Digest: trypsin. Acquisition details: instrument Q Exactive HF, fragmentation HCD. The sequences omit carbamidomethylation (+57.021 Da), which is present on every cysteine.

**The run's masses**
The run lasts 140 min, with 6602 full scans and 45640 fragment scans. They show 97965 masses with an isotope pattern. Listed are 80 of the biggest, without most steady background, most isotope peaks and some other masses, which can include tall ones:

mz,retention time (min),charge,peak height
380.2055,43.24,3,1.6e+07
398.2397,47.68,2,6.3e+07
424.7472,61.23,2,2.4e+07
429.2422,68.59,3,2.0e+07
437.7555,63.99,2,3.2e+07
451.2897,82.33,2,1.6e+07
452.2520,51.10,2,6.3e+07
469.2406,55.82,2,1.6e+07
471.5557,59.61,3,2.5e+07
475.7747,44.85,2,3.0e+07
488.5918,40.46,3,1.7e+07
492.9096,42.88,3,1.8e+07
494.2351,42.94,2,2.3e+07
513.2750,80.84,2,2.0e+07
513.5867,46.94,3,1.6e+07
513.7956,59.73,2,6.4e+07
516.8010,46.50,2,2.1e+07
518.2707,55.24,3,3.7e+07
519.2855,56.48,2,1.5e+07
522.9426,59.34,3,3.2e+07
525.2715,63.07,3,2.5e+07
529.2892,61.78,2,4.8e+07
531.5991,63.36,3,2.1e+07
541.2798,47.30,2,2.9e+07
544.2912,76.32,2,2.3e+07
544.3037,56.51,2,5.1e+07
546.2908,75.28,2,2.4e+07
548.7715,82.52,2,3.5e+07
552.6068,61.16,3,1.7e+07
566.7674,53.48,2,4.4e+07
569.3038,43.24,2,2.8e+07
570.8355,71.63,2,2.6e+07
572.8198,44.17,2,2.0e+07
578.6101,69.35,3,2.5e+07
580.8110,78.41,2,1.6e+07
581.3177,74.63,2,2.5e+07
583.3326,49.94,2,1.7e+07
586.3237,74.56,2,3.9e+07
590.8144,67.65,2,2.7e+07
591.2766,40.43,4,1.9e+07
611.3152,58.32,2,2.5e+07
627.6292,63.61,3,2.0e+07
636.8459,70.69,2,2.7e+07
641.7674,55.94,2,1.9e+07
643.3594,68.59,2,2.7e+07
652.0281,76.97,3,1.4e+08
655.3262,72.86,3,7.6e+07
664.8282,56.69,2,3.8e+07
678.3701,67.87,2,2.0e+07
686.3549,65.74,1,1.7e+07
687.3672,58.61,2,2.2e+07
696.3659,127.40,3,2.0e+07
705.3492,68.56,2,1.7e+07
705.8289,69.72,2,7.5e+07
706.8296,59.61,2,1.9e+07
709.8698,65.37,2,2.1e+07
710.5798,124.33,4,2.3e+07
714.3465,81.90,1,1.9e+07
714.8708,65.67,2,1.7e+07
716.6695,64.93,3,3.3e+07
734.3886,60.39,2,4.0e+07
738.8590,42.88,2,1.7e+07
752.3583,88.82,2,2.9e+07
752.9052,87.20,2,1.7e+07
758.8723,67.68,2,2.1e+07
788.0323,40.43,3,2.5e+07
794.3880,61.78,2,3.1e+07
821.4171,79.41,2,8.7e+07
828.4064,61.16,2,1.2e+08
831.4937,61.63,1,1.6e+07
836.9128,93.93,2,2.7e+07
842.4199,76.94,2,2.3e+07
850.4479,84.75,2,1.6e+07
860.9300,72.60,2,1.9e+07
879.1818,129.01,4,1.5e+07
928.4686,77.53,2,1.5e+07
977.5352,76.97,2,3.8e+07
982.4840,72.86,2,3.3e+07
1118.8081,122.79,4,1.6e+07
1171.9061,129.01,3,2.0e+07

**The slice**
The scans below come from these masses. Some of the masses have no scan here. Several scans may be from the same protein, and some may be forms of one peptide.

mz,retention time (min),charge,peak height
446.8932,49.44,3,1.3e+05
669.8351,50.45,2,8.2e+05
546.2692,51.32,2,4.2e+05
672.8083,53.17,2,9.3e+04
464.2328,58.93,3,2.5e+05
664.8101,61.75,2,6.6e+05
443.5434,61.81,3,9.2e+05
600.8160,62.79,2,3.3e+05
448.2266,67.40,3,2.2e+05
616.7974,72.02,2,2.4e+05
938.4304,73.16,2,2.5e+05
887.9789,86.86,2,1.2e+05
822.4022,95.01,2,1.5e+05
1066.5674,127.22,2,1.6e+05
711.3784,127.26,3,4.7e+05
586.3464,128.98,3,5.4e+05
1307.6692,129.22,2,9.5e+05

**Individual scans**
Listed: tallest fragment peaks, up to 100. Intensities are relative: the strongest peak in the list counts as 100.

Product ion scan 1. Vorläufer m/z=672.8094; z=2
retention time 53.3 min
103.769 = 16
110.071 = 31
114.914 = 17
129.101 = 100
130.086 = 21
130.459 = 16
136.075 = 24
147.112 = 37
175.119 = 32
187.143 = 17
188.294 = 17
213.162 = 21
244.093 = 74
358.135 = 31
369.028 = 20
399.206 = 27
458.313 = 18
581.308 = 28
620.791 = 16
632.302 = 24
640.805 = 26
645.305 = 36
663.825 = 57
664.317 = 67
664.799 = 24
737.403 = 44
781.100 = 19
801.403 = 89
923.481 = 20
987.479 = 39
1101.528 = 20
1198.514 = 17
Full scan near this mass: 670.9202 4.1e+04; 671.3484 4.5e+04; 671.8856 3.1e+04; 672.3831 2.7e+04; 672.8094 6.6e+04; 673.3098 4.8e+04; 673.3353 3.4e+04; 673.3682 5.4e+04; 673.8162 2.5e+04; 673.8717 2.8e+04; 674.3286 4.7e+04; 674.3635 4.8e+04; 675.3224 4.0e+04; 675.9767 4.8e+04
Peptide: ENNWGVM(+15.99)VSHR (firm)
Annotated peaks:
- 110.071: imm. H
- 175.119: y1
- 244.093: b2
- 358.135: b3
- 399.206: y3
- 640.805: p-CH4SO++
- 645.305: y5
- 737.403: y7-CH4SO
- 801.403: y7
- 923.481: y8-CH4SO
- 987.479: y8
- 1101.528: y9

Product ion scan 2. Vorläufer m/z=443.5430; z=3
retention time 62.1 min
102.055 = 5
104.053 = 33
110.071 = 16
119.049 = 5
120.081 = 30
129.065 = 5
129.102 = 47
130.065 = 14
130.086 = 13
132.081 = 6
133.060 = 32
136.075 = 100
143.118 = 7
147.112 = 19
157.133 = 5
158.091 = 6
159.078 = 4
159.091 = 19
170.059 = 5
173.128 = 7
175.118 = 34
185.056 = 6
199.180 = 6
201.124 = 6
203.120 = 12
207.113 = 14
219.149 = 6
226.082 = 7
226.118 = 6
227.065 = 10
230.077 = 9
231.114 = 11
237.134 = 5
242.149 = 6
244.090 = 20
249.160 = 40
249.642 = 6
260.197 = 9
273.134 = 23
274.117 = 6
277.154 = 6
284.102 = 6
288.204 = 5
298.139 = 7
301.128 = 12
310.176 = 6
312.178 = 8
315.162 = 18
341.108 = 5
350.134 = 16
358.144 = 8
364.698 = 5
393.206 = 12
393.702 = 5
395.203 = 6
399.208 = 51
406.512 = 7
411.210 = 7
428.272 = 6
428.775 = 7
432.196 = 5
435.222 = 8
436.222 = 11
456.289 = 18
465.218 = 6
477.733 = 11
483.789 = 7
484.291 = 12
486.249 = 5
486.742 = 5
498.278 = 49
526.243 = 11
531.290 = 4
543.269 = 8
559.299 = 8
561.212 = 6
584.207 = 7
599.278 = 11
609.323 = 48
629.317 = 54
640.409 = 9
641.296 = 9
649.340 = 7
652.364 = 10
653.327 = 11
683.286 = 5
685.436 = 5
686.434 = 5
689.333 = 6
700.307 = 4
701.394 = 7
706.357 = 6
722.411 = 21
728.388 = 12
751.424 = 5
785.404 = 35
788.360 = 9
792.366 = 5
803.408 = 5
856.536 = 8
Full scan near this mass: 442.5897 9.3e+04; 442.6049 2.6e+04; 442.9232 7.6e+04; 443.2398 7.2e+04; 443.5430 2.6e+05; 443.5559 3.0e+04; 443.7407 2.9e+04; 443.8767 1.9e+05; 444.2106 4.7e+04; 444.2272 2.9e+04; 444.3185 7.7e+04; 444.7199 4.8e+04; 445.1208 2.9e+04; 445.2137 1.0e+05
Compared with scan 1, the neutral mass is about 16.00 Da lighter. The peaks in common include that scan's b2, y1 and y3. Moved by the same mass: scan 1's y5 to 629.317, y7 to 785.404.
Peptide: ENNWGVMVSHR (firm)
Annotated peaks:
- 102.055: a1
- 104.053: imm. M
- 110.071: imm. H
- 158.091: y1-NH3
- 159.091: imm. W
- 175.118: y1
- 226.082: b2-H2O
- 227.065: b2-NH3
- 244.090: b2
- 249.642: y4++
- 312.178: y2
- 315.162: y5++
- 341.108: b3-NH3
- 364.698: y6++
- 393.206: y7++
- 399.208: y3
- 477.733: y8-NH3++
- 486.249: y8++
- 498.278: y4
- 543.269: y9++
- 584.207: b5-NH3
- 629.317: y5
- 683.286: b6-NH3
- 700.307: b6
- 728.388: y6
- 785.404: y7

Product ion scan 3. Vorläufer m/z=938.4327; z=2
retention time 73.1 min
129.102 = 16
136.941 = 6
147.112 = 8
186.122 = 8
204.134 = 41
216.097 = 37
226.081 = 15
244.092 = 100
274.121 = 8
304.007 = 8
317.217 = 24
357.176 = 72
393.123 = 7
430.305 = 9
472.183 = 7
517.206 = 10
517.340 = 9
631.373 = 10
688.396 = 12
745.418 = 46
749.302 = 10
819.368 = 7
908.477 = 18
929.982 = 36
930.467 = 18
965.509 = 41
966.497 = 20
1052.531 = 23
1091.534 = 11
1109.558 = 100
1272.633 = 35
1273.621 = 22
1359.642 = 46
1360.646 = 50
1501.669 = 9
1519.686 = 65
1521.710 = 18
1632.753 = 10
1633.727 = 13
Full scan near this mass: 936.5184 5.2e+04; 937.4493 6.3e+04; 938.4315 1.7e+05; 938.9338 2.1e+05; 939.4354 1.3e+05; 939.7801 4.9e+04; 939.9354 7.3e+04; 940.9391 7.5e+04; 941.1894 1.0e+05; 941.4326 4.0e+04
Peptide: NEICSYGSGYGGNSLLGK (firm)
Annotated peaks:
- 129.102: y1-H2O
- 147.112: y1
- 186.122: y2-H2O
- 204.134: y2
- 216.097: a2
- 226.081: b2-H2O
- 244.092: b2
- 274.121: int. IC
- 317.217: y3
- 357.176: b3
- 430.305: y4
- 517.206: b4
- 517.340: y5
- 631.373: y6
- 688.396: y7
- 745.418: y8
- 749.302: b6-H2O
- 908.477: y9
- 965.509: y10
- 1052.531: y11
- 1091.534: y12-H2O
- 1109.558: y12
- 1272.633: y13
- 1359.642: y14
- 1360.646: y14 M+1
- 1501.669: y15-H2O
- 1519.686: y15
- 1632.753: y16

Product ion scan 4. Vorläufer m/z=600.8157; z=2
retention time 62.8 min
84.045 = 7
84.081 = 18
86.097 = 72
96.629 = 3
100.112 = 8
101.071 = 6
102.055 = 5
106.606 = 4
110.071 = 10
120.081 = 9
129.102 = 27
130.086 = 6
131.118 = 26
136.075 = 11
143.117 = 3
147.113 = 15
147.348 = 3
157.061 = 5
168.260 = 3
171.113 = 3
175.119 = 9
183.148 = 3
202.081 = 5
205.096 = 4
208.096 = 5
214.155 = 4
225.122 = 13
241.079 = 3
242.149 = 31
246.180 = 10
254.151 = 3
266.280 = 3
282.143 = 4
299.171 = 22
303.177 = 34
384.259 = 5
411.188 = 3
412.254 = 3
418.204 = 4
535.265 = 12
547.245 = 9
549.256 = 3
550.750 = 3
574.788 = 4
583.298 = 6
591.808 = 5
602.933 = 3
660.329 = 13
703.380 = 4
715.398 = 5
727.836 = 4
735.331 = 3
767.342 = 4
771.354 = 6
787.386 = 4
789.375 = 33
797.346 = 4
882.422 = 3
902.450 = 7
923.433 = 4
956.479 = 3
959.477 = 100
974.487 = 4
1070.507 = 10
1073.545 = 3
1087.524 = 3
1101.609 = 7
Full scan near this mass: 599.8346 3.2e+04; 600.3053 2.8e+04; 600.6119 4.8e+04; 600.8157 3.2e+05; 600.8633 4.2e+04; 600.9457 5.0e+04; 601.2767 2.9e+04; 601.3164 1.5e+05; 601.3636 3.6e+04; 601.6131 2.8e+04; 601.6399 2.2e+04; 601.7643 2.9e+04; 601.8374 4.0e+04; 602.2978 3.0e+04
Peptide: LQGIELEDQR (firm)
Annotated peaks:
- 84.045: imm. E-H2O
- 86.097: imm. L/I
- 101.071: imm. Q
- 102.055: imm. E
- 143.117: int. GI-CO
- 171.113: int. GI
- 175.119: y1
- 214.155: a2
- 225.122: b2-NH3
- 242.149: b2
- 282.143: b3-NH3
- 299.171: b3
- 303.177: y2
- 384.259: a4
- 412.254: b4
- 418.204: y3
- 535.265: y9-H2O++
- 547.245: y4
- 591.808: p-H2O++
- 660.329: y5
- 771.354: y6-H2O
- 789.375: y6
- 902.450: y7
- 959.477: y8
- 1070.507: y9-NH3
- 1087.524: y9

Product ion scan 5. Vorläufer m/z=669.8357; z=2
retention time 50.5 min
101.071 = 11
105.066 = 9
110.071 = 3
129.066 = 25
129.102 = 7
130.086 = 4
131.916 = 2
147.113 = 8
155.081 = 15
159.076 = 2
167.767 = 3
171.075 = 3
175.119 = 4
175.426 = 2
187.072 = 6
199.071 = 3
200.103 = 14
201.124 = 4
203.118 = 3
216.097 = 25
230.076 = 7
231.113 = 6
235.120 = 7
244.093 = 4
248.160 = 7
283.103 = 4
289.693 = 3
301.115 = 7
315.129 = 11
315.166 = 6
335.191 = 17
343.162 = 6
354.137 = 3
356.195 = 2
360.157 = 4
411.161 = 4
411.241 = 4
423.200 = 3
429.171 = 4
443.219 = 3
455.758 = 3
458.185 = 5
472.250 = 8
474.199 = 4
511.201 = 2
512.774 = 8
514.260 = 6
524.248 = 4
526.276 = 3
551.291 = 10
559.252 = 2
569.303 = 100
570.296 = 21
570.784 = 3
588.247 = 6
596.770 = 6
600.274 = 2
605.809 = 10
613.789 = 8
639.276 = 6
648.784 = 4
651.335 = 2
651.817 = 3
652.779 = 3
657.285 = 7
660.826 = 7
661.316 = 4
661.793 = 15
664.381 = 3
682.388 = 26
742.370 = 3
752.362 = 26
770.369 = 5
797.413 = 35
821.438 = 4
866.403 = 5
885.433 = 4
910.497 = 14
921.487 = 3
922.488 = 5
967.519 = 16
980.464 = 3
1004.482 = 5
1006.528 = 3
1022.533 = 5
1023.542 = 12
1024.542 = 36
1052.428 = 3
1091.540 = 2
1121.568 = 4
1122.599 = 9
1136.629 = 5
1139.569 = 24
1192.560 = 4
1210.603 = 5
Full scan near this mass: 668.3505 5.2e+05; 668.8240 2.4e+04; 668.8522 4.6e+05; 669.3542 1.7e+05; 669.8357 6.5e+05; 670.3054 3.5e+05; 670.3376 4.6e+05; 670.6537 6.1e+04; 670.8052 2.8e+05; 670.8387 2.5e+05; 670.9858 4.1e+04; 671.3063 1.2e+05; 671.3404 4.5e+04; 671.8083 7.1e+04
Peptide: GAADGGLDIPHSTK (firm)
Annotated peaks:
- 101.071: a2
- 110.071: imm. H
- 129.066: b2
- 129.102: y1-H2O
- 130.086: y1-NH3
- 147.113: y1
- 159.076: int. AD-CO
- 187.072: int. AD
- 200.103: b3
- 230.076: int. DGG
- 235.120: int. PH
- 244.093: int. ADG
- 248.160: y2
- 301.115: int. ADGG
- 315.129: b4
- 335.191: y3
- 343.162: int. DGGL
- 354.137: b5-H2O
- 411.161: b6-H2O
- 423.200: int. PHST
- 429.171: b6
- 455.758: y8++
- 472.250: y4
- 512.774: y10++
- 524.248: b7-H2O
- 551.291: y5-H2O
- 569.303: y5
- 605.809: y12++
- 639.276: b8-H2O
- 657.285: b8
- 660.826: p-H2O++
- 661.316: p-NH3++
- 664.381: y6-H2O
- 682.388: y6
- 742.370: a9
- 752.362: b9-H2O
- 770.369: b9
- 797.413: y7
- 910.497: y8
- 967.519: y9
- 1004.482: b11
- 1006.528: y10-H2O
- 1024.542: y10
- 1121.568: y11-H2O
- 1139.569: y11
- 1192.560: b13
- 1210.603: y12

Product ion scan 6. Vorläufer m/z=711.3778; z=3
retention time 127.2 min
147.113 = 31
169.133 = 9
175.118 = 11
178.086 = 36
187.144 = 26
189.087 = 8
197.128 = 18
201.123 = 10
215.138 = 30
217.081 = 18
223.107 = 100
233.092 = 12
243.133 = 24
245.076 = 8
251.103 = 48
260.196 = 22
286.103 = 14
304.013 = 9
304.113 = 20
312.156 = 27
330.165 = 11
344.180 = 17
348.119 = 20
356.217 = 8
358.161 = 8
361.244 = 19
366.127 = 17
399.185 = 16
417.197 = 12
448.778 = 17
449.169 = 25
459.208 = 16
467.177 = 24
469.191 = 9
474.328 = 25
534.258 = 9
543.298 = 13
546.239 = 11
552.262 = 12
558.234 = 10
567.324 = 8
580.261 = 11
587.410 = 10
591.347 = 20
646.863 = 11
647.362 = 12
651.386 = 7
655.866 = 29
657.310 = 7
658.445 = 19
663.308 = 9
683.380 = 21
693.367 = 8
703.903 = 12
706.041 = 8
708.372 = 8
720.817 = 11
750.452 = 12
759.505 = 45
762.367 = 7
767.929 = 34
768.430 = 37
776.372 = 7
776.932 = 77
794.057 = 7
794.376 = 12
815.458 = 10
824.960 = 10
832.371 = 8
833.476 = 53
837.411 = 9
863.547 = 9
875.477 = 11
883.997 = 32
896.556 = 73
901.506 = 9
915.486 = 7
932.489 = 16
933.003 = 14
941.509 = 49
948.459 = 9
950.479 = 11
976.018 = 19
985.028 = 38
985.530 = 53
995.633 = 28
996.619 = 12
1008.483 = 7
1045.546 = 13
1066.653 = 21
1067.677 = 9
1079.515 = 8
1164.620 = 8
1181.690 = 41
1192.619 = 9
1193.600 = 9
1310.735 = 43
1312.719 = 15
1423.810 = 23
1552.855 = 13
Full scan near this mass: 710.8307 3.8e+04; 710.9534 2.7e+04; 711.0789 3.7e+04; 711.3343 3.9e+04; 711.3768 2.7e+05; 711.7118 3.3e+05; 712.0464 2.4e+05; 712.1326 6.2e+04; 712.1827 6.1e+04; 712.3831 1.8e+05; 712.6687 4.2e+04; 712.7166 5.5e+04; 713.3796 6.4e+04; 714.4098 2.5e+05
Peptide: YSDTLELEDAVHTAILTLK (firm)
Annotated peaks:
- 147.113: y1
- 187.144: int. TL-CO
- 189.087: int. DT-CO
- 197.128: int. TL-H2O
- 215.138: int. TL
- 217.081: int. DT
- 223.107: a2
- 233.092: b2-H2O
- 243.133: int. LE
- 245.076: int. ED
- 251.103: b2
- 260.196: y2
- 286.103: int. SDT-H2O
- 304.113: int. SDT
- 312.156: int. DTL-H2O
- 330.165: int. DTL
- 344.180: int. TLE
- 348.119: b3-H2O
- 356.217: int. LEL
- 358.161: int. LED
- 361.244: y3
- 366.127: b3
- 417.197: int. SDTL
- 448.778: y8++
- 449.169: b4-H2O
- 459.208: int. DTLE
- 467.177: b4
- 474.328: y4
- 552.262: a5
- 580.261: b5
- 587.410: y5
- 591.347: y11++
- 646.863: y12-H2O++
- 647.362: y12-NH3++
- 655.866: y12++
- 658.445: y6
- 703.903: y13-NH3++
- 759.505: y7
- 767.929: y14-H2O++
- 768.430: y14-H2O++ M+1
- 776.932: y14++
- 824.960: y15-NH3++
- 833.476: y15++
- 875.477: y16-NH3++
- 883.997: y16++
- 896.556: y8
- 933.003: y17-NH3++
- 941.509: y17++
- 976.018: y18-H2O++
- 985.028: y18++
- 985.530: y18++ M+1
- 995.633: y9
- 1066.653: y10
- 1181.690: y11
- 1310.735: y12
- 1423.810: y13
- 1552.855: y14

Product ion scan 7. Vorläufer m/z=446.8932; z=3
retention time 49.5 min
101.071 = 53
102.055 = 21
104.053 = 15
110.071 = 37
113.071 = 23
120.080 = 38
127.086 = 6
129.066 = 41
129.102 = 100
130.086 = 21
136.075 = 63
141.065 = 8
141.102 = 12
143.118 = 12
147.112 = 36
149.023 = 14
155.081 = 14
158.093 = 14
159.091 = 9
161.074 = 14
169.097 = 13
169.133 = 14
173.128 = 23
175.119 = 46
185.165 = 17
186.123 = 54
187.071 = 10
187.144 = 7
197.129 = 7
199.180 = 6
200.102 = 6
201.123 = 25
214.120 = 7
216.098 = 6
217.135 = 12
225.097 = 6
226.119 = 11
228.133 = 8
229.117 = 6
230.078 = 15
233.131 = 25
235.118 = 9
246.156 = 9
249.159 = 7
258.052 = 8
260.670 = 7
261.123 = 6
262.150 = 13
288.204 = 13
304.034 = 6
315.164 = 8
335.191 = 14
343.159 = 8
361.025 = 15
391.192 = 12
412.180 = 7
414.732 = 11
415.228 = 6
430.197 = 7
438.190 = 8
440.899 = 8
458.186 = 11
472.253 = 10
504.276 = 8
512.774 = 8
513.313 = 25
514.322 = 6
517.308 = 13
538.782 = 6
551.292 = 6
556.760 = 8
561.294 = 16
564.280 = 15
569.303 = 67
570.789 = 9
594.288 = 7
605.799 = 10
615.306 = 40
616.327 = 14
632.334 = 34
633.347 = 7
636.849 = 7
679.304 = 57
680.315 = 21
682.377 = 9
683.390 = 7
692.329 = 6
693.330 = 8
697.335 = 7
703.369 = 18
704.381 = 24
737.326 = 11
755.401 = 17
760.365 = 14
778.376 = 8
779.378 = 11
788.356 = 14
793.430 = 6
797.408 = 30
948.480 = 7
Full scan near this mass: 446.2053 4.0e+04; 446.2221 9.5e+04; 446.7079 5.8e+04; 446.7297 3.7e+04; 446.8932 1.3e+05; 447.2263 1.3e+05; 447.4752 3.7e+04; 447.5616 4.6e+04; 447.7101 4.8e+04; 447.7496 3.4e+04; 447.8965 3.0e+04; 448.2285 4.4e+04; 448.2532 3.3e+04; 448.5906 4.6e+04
The same neutral mass as scan 5, at another charge. The peaks in common include that scan's y1, y3, y4, y5, y6, y7, y10++ and y12++.
Peptide: GAADGGLDIPHSTK (firm)
Annotated peaks:
- 101.071: a2
- 110.071: imm. H
- 129.066: b2
- 129.102: y1-H2O
- 130.086: y1-NH3
- 147.112: y1
- 200.102: b3
- 228.133: int. GGL
- 230.078: int. DGG
- 335.191: y3
- 343.159: int. DGGL
- 472.253: y4
- 512.774: y10++
- 551.292: y5-H2O
- 569.303: y5
- 605.799: y12++
- 682.377: y6
- 797.408: y7

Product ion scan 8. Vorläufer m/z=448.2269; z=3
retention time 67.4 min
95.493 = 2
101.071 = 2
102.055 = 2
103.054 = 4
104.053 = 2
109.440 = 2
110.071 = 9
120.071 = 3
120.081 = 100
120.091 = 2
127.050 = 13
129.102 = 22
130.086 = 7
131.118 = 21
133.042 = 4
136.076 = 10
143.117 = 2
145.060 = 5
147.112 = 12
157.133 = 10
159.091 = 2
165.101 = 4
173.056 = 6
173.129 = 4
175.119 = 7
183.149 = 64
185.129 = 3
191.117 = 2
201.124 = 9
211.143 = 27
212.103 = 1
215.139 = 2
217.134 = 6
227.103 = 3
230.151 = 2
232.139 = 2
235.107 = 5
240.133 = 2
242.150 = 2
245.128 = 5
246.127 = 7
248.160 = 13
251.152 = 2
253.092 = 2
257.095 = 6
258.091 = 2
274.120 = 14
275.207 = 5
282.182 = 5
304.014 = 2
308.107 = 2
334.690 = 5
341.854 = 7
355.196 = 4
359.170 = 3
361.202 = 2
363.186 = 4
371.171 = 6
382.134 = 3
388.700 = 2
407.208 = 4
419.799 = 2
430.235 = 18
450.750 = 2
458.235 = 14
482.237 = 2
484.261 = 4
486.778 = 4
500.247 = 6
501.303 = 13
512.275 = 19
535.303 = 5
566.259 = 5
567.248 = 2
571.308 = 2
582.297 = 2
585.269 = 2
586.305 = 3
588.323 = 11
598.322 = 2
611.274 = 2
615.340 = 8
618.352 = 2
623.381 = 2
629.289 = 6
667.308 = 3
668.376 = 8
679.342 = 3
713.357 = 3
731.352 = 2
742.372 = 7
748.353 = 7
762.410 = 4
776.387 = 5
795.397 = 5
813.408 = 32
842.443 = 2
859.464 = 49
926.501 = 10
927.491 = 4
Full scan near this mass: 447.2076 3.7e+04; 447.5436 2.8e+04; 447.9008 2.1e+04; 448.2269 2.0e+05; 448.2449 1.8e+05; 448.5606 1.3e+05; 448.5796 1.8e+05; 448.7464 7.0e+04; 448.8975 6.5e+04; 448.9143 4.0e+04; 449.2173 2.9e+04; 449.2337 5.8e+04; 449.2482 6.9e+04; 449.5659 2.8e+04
Peptide: GDFPIALEHDTK (firm)
Annotated peaks:
- 102.055: imm. E
- 110.071: imm. H
- 120.081: imm. F
- 129.102: y1-H2O
- 130.086: y1-NH3
- 145.060: a2
- 147.112: y1
- 173.056: b2
- 230.151: y2-H2O
- 248.160: y2
- 282.182: int. PIA
- 341.854: y9+++
- 363.186: y3
- 382.134: int. EHD
- 407.208: y7++
- 482.237: y4-H2O
- 500.247: y4
- 512.275: y9++
- 611.274: y5-H2O
- 629.289: y5
- 742.372: y6
- 795.397: y7-H2O
- 813.408: y7
- 926.501: y8

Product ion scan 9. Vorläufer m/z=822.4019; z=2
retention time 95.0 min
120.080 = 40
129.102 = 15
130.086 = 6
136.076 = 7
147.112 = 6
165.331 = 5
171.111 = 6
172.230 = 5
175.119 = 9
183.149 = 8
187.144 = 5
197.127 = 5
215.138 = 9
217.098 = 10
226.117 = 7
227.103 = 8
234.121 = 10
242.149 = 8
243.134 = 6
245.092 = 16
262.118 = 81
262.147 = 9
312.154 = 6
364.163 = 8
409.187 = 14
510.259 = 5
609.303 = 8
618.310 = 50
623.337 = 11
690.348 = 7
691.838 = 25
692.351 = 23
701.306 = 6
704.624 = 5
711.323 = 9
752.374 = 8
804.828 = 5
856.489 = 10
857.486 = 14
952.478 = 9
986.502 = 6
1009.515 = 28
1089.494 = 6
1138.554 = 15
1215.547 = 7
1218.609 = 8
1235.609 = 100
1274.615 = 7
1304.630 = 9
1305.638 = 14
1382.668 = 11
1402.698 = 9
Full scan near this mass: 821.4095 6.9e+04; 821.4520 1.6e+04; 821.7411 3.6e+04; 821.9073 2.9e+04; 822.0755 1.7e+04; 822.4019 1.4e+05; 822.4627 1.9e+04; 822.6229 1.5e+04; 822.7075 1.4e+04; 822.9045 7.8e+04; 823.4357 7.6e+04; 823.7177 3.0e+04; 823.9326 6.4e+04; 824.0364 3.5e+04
Peptide: FNFPEGTVELYAEK (firm)
Annotated peaks:
- 120.080: imm. F
- 129.102: y1-H2O
- 130.086: y1-NH3
- 136.076: imm. Y
- 147.112: y1
- 215.138: int. EL-CO
- 227.103: int. PE
- 234.121: a2
- 243.134: int. EL
- 245.092: b2-NH3
- 262.118: b2
- 409.187: b3
- 510.259: y4
- 609.303: y11-H2O++
- 618.310: y11++
- 623.337: y5
- 691.838: y12++
- 752.374: y6
- 1009.515: y9
- 1138.554: y10
- 1235.609: y11
- 1382.668: y12

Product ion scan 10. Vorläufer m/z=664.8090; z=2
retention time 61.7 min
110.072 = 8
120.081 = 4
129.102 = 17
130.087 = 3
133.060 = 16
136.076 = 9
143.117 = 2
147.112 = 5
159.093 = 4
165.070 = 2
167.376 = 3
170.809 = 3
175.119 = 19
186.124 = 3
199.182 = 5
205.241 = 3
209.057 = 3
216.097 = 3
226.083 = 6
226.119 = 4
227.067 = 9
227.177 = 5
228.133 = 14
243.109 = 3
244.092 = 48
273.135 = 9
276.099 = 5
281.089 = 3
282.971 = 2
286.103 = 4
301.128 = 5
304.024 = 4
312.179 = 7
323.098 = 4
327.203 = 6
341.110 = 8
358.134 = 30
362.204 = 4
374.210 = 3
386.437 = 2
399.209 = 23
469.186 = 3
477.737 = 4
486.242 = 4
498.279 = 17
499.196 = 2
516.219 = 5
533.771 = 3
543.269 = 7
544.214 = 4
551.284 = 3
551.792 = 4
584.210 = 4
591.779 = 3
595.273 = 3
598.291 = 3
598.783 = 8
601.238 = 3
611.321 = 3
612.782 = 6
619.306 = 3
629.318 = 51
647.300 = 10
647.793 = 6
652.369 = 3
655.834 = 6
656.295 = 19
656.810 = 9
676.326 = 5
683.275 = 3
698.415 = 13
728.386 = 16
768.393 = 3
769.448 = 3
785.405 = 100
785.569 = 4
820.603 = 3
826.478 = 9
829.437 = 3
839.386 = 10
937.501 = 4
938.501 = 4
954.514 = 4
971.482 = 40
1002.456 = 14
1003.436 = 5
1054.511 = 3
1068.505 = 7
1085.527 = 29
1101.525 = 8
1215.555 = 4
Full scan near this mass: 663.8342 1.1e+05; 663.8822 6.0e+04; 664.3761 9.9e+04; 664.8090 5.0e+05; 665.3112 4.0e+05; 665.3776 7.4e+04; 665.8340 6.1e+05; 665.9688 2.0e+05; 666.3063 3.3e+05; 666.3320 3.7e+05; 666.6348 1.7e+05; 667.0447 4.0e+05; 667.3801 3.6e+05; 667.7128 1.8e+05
Same neutral mass as scan 2, in a different charge state and at about the same time. The peaks in common include scan 2's y2, y3, y4, y5, y6, y7, y8++ and y9++.
Peptide: ENNWGVMVSHR (good)
Annotated peaks:
- 110.072: imm. H
- 159.093: imm. W
- 175.119: y1
- 216.097: a2
- 226.083: b2-H2O
- 227.067: b2-NH3
- 244.092: b2
- 273.135: int. NW-CO
- 301.128: int. NW
- 312.179: y2
- 341.110: b3-NH3
- 358.134: b3
- 399.209: y3
- 477.737: y8-NH3++
- 486.242: y8++
- 498.279: y4
- 516.219: a4
- 543.269: y9++
- 544.214: b4
- 584.210: b5-NH3
- 591.779: y10-NH3++
- 601.238: b5
- 629.318: y5
- 656.295: p-NH3++
- 683.275: b6-NH3
- 728.386: y6
- 768.393: y7-NH3
- 785.405: y7
- 971.482: y8
- 1068.505: y9-NH3
- 1085.527: y9

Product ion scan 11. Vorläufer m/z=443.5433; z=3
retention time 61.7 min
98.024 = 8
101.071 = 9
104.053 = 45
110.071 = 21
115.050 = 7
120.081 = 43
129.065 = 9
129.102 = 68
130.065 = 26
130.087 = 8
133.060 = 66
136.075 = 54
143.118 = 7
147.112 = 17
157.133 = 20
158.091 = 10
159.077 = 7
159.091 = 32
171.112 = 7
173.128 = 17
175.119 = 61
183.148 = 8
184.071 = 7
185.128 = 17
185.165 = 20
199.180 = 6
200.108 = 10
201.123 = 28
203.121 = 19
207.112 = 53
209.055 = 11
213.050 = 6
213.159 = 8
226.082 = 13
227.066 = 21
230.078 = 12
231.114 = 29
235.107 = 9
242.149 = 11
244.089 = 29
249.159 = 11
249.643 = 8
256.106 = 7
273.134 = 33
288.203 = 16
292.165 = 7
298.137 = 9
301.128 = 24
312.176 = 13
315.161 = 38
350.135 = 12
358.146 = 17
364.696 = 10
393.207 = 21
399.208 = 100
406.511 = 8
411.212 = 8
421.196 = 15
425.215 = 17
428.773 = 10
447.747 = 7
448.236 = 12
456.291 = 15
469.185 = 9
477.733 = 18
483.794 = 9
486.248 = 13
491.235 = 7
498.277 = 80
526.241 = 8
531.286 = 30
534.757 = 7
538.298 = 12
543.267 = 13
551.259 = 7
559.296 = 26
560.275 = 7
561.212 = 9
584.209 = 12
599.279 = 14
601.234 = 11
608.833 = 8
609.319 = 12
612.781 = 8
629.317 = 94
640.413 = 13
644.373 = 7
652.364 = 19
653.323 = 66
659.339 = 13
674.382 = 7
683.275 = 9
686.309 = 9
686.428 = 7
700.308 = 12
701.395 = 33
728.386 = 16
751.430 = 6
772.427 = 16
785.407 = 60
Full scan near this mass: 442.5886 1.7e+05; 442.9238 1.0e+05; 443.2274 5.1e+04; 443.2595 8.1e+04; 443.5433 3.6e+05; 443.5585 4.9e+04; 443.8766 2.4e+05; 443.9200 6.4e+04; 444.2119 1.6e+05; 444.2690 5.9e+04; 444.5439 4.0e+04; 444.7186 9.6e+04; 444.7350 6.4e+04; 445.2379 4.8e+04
The same precursor as scan 2 and at about the same time. Recurring here: scan 2's y5, y5++, y6, y6++, y7, y7++, y8++ and y9++.
Peptide: ENNWGVMVSHR (firm)
Annotated peaks:
- 104.053: imm. M
- 110.071: imm. H
- 158.091: y1-NH3
- 159.091: imm. W
- 175.119: y1
- 200.108: y3++
- 226.082: b2-H2O
- 227.066: b2-NH3
- 244.089: b2
- 249.643: y4++
- 312.176: y2
- 315.161: y5++
- 364.696: y6++
- 393.207: y7++
- 399.208: y3
- 477.733: y8-NH3++
- 486.248: y8++
- 498.277: y4
- 534.757: y9-NH3++
- 543.267: y9++
- 584.209: b5-NH3
- 601.234: b5
- 629.317: y5
- 683.275: b6-NH3
- 700.308: b6
- 728.386: y6
- 785.407: y7

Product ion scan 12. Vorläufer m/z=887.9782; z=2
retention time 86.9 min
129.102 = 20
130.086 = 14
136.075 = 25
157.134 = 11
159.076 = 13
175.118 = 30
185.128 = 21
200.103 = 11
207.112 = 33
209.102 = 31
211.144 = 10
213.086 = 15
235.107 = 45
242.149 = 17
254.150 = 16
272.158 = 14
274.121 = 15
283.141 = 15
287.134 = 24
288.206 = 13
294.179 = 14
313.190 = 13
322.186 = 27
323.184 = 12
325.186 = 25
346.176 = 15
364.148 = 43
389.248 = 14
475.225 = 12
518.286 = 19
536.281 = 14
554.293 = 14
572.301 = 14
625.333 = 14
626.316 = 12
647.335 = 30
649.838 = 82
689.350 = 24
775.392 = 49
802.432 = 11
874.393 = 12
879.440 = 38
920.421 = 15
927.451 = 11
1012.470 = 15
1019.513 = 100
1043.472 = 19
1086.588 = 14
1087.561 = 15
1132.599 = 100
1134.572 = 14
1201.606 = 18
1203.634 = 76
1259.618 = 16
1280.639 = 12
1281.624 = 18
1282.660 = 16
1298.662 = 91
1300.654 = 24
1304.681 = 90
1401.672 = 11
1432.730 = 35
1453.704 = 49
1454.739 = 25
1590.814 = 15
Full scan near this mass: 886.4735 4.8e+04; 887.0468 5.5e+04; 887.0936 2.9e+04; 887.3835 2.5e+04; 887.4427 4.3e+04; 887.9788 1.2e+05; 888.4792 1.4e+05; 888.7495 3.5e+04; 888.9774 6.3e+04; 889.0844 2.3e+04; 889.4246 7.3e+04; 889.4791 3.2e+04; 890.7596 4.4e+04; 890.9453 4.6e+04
Peptide: LASAQTALMLQEETIR (good)
Annotated peaks:
- 157.134: a2
- 159.076: int. AS
- 175.118: y1
- 185.128: b2
- 200.103: int. AQ
- 242.149: int. LQ
- 254.150: b3-H2O
- 272.158: b3
- 287.134: int. SAQ
- 288.206: y2
- 325.186: b4-H2O
- 389.248: y3
- 518.286: y4
- 554.293: b6-H2O
- 572.301: b6
- 625.333: b7-H2O
- 626.316: b7-NH3
- 647.335: y5
- 775.392: y6
- 1019.513: y8
- 1132.599: y9
- 1203.634: y10
- 1304.681: y11
- 1432.730: y12
- 1590.814: y14

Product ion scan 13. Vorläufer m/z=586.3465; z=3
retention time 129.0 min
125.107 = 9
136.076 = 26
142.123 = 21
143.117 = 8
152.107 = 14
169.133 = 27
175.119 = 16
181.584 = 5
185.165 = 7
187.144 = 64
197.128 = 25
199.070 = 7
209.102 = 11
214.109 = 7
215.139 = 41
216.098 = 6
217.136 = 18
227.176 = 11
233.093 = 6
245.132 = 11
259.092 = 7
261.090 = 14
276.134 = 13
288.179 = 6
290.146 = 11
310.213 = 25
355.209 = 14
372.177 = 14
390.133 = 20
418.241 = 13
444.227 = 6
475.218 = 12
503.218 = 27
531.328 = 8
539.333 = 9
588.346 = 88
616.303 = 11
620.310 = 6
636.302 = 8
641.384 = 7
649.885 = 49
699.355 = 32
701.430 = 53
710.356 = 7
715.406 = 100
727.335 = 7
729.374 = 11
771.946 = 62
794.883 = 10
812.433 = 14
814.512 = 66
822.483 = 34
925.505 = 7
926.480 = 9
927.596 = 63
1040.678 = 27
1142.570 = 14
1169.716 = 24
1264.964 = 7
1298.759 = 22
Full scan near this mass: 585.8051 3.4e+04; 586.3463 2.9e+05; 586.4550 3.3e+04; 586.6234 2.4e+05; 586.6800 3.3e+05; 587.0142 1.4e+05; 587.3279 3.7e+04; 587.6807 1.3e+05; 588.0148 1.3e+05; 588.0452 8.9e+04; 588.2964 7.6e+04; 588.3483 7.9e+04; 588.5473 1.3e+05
Peptide: LTLMEEILLLGLKDR (firm)
Annotated peaks:
- 175.119: y1
- 187.144: a2
- 197.128: b2-H2O
- 215.139: b2
- 217.136: int. LM-CO
- 227.176: int. IL
- 233.093: int. ME-CO
- 245.132: int. LM
- 259.092: int. EE
- 261.090: int. ME
- 290.146: y2
- 310.213: b3-H2O
- 372.177: int. EEI
- 390.133: int. MEE
- 418.241: y3
- 475.218: int. TLME
- 503.218: int. LMEE
- 531.328: y4
- 588.346: y5
- 649.885: y11++
- 701.430: y6
- 715.406: y12++
- 771.946: y13++
- 814.512: y7
- 822.483: y14++
- 925.505: b8-H2O
- 927.596: y8
- 1040.678: y9
- 1169.716: y10
- 1298.759: y11

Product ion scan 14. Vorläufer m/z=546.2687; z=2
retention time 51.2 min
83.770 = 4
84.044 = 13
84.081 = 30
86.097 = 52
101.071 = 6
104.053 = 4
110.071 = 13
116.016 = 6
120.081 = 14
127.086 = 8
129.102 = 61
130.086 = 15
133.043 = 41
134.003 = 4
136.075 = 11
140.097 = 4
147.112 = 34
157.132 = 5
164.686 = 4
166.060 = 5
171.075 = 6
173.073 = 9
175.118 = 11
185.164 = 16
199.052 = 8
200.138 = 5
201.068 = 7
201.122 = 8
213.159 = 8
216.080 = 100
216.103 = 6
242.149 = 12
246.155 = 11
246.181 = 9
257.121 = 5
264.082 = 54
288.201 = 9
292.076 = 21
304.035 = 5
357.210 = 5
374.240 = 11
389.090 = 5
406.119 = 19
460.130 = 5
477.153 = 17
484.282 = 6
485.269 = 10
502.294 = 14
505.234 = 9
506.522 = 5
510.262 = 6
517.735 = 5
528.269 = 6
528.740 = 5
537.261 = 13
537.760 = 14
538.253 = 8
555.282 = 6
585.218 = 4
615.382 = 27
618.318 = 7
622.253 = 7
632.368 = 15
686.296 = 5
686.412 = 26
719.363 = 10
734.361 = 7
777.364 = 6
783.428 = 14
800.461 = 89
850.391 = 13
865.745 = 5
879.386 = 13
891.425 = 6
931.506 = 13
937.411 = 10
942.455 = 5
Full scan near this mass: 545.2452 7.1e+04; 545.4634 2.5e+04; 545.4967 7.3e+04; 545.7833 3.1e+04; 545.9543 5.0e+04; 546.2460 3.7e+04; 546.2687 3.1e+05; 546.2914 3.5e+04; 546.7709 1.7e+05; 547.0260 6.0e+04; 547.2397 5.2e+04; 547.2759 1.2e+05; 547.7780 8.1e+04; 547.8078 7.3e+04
Peptide: CMNALQQVK (firm)
Annotated peaks:
- 84.044: imm. Q-NH3
- 84.081: imm. K-NH3
- 86.097: imm. L/I
- 101.071: imm. Q
- 104.053: imm. M
- 129.102: y1-H2O
- 130.086: y1-NH3
- 133.043: a1
- 147.112: y1
- 242.149: int. LQ
- 246.181: y2
- 257.121: int. QQ
- 264.082: a2
- 292.076: b2
- 357.210: y3-NH3
- 374.240: y3
- 389.090: b3-NH3
- 406.119: b3
- 460.130: b4-NH3
- 477.153: b4
- 484.282: y4-H2O
- 485.269: y4-NH3
- 502.294: y4
- 537.261: p-H2O++
- 537.760: p-NH3++
- 615.382: y5
- 686.412: y6
- 783.428: y7-NH3
- 800.461: y7
- 931.506: y8

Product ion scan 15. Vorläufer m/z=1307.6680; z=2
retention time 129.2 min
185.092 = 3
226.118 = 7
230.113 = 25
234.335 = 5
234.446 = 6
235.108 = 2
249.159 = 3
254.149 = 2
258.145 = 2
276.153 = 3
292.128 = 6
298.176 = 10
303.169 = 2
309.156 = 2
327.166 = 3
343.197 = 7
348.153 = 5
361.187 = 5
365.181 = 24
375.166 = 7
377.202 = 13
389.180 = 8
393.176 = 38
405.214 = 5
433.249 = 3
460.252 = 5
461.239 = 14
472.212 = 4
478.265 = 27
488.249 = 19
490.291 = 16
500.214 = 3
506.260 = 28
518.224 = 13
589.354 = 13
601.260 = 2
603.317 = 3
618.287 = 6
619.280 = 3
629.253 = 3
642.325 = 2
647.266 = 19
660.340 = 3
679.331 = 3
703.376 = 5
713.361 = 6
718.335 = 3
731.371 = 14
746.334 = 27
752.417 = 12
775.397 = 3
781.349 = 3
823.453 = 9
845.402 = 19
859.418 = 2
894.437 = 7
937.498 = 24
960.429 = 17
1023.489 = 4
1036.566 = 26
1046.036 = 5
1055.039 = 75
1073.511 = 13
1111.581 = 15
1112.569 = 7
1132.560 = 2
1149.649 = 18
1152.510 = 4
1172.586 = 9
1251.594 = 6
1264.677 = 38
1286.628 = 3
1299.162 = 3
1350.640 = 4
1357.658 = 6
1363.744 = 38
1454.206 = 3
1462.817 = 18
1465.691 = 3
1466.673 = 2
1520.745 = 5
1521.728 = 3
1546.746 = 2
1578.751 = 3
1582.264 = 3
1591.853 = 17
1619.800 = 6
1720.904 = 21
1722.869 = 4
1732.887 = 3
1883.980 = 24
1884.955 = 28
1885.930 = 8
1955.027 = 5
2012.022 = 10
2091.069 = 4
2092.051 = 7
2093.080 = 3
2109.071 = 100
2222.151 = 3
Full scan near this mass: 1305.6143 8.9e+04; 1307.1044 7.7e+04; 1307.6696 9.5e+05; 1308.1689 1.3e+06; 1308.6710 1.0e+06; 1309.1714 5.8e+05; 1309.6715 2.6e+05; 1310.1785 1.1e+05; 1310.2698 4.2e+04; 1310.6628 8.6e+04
Peptide: TGAYLPGAYEEVVDIVNAYVLTEK (tentative) / TGAYLPGAYEEVVDLVNAYVLTEK (tentative)
Annotated peaks for the leading candidate:
- 226.118: int. PGA
- 230.113: b3
- 235.108: int. AY
- 258.145: y2-H2O
- 276.153: y2
- 292.128: int. GAY
- 365.181: a4
- 375.166: b4-H2O
- 377.202: y3
- 389.180: int. PGAY
- 393.176: b4
- 405.214: int. GAYL
- 478.265: a5
- 488.249: b5-H2O
- 490.291: y4
- 506.260: b5
- 518.224: int. PGAYE
- 589.354: y5
- 603.317: b6
- 642.325: b7-H2O
- 647.266: int. PGAYEE
- 660.340: b7
- 703.376: a8
- 713.361: b8-H2O
- 731.371: b8
- 752.417: y6
- 823.453: y7
- 894.437: b9
- 937.498: y8
- 1036.566: y9
- 1046.036: y19-H2O++
- 1055.039: y19++
- 1111.581: y20++
- 1149.649: y10
- 1152.510: b11
- 1251.594: b12
- 1264.677: y11
- 1299.162: p-NH3++
- 1363.744: y12
- 1462.817: y13
- 1465.691: b14
- 1578.751: b15
- 1591.853: y14
- 1720.904: y15
- 2012.022: y18
- 2091.069: y19-H2O
- 2092.051: y19-NH3
- 2109.071: y19
- 2222.151: y20

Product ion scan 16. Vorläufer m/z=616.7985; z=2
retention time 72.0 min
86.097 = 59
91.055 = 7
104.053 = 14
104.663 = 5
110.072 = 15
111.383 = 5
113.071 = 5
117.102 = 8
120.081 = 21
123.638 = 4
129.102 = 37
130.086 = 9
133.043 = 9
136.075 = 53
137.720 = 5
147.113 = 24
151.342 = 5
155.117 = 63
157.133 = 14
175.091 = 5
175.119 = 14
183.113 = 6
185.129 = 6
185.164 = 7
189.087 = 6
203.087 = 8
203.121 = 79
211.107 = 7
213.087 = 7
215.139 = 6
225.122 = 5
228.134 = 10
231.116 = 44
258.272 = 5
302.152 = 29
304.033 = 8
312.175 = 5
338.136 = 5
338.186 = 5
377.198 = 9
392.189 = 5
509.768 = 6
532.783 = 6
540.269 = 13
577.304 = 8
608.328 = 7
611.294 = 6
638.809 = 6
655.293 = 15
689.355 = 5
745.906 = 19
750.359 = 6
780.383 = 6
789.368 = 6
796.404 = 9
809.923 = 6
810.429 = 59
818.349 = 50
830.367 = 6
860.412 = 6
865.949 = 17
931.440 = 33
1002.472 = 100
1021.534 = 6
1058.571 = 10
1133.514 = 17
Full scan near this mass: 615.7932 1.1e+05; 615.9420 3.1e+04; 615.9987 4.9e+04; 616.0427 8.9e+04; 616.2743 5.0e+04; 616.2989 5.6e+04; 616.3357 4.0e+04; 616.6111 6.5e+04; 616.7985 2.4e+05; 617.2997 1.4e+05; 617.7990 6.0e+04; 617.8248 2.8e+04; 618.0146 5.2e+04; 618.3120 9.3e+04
Peptide: VMALYDYSE(+14.02)K (good)
Annotated peaks:
- 86.097: imm. L/I
- 104.053: imm. M
- 129.102: y1-H2O
- 130.086: y1-NH3
- 136.075: imm. Y
- 147.113: y1
- 157.133: int. AL-CO
- 185.129: int. AL
- 203.121: a2
- 231.116: b2
- 302.152: b3
- 377.198: y3
- 540.269: y4
- 655.293: y5
- 818.349: y6
- 931.440: y7
- 1002.472: y8
- 1133.514: y9

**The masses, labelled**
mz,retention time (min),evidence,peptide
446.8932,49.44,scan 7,GAADGGLDIPHSTK
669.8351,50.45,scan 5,GAADGGLDIPHSTK
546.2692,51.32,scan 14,CMNALQQVK
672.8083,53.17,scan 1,ENNWGVM(+15.99)VSHR
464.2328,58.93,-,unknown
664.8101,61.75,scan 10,ENNWGVMVSHR
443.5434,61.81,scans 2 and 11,ENNWGVMVSHR
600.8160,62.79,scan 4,LQGIELEDQR
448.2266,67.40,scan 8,GDFPIALEHDTK
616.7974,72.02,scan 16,VMALYDYSE(+14.02)K
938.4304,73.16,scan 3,NEICSYGSGYGGNSLLGK
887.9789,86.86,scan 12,LASAQTALMLQEETIR
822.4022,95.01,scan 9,FNFPEGTVELYAEK
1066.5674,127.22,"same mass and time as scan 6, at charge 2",YSDTLELEDAVHTAILTLK
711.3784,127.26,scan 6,YSDTLELEDAVHTAILTLK
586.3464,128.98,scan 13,LTLMEEILLLGLKDR
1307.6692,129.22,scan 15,TGAYLPGAYEEVVDIVNAYVLTEK (I or L uncertain)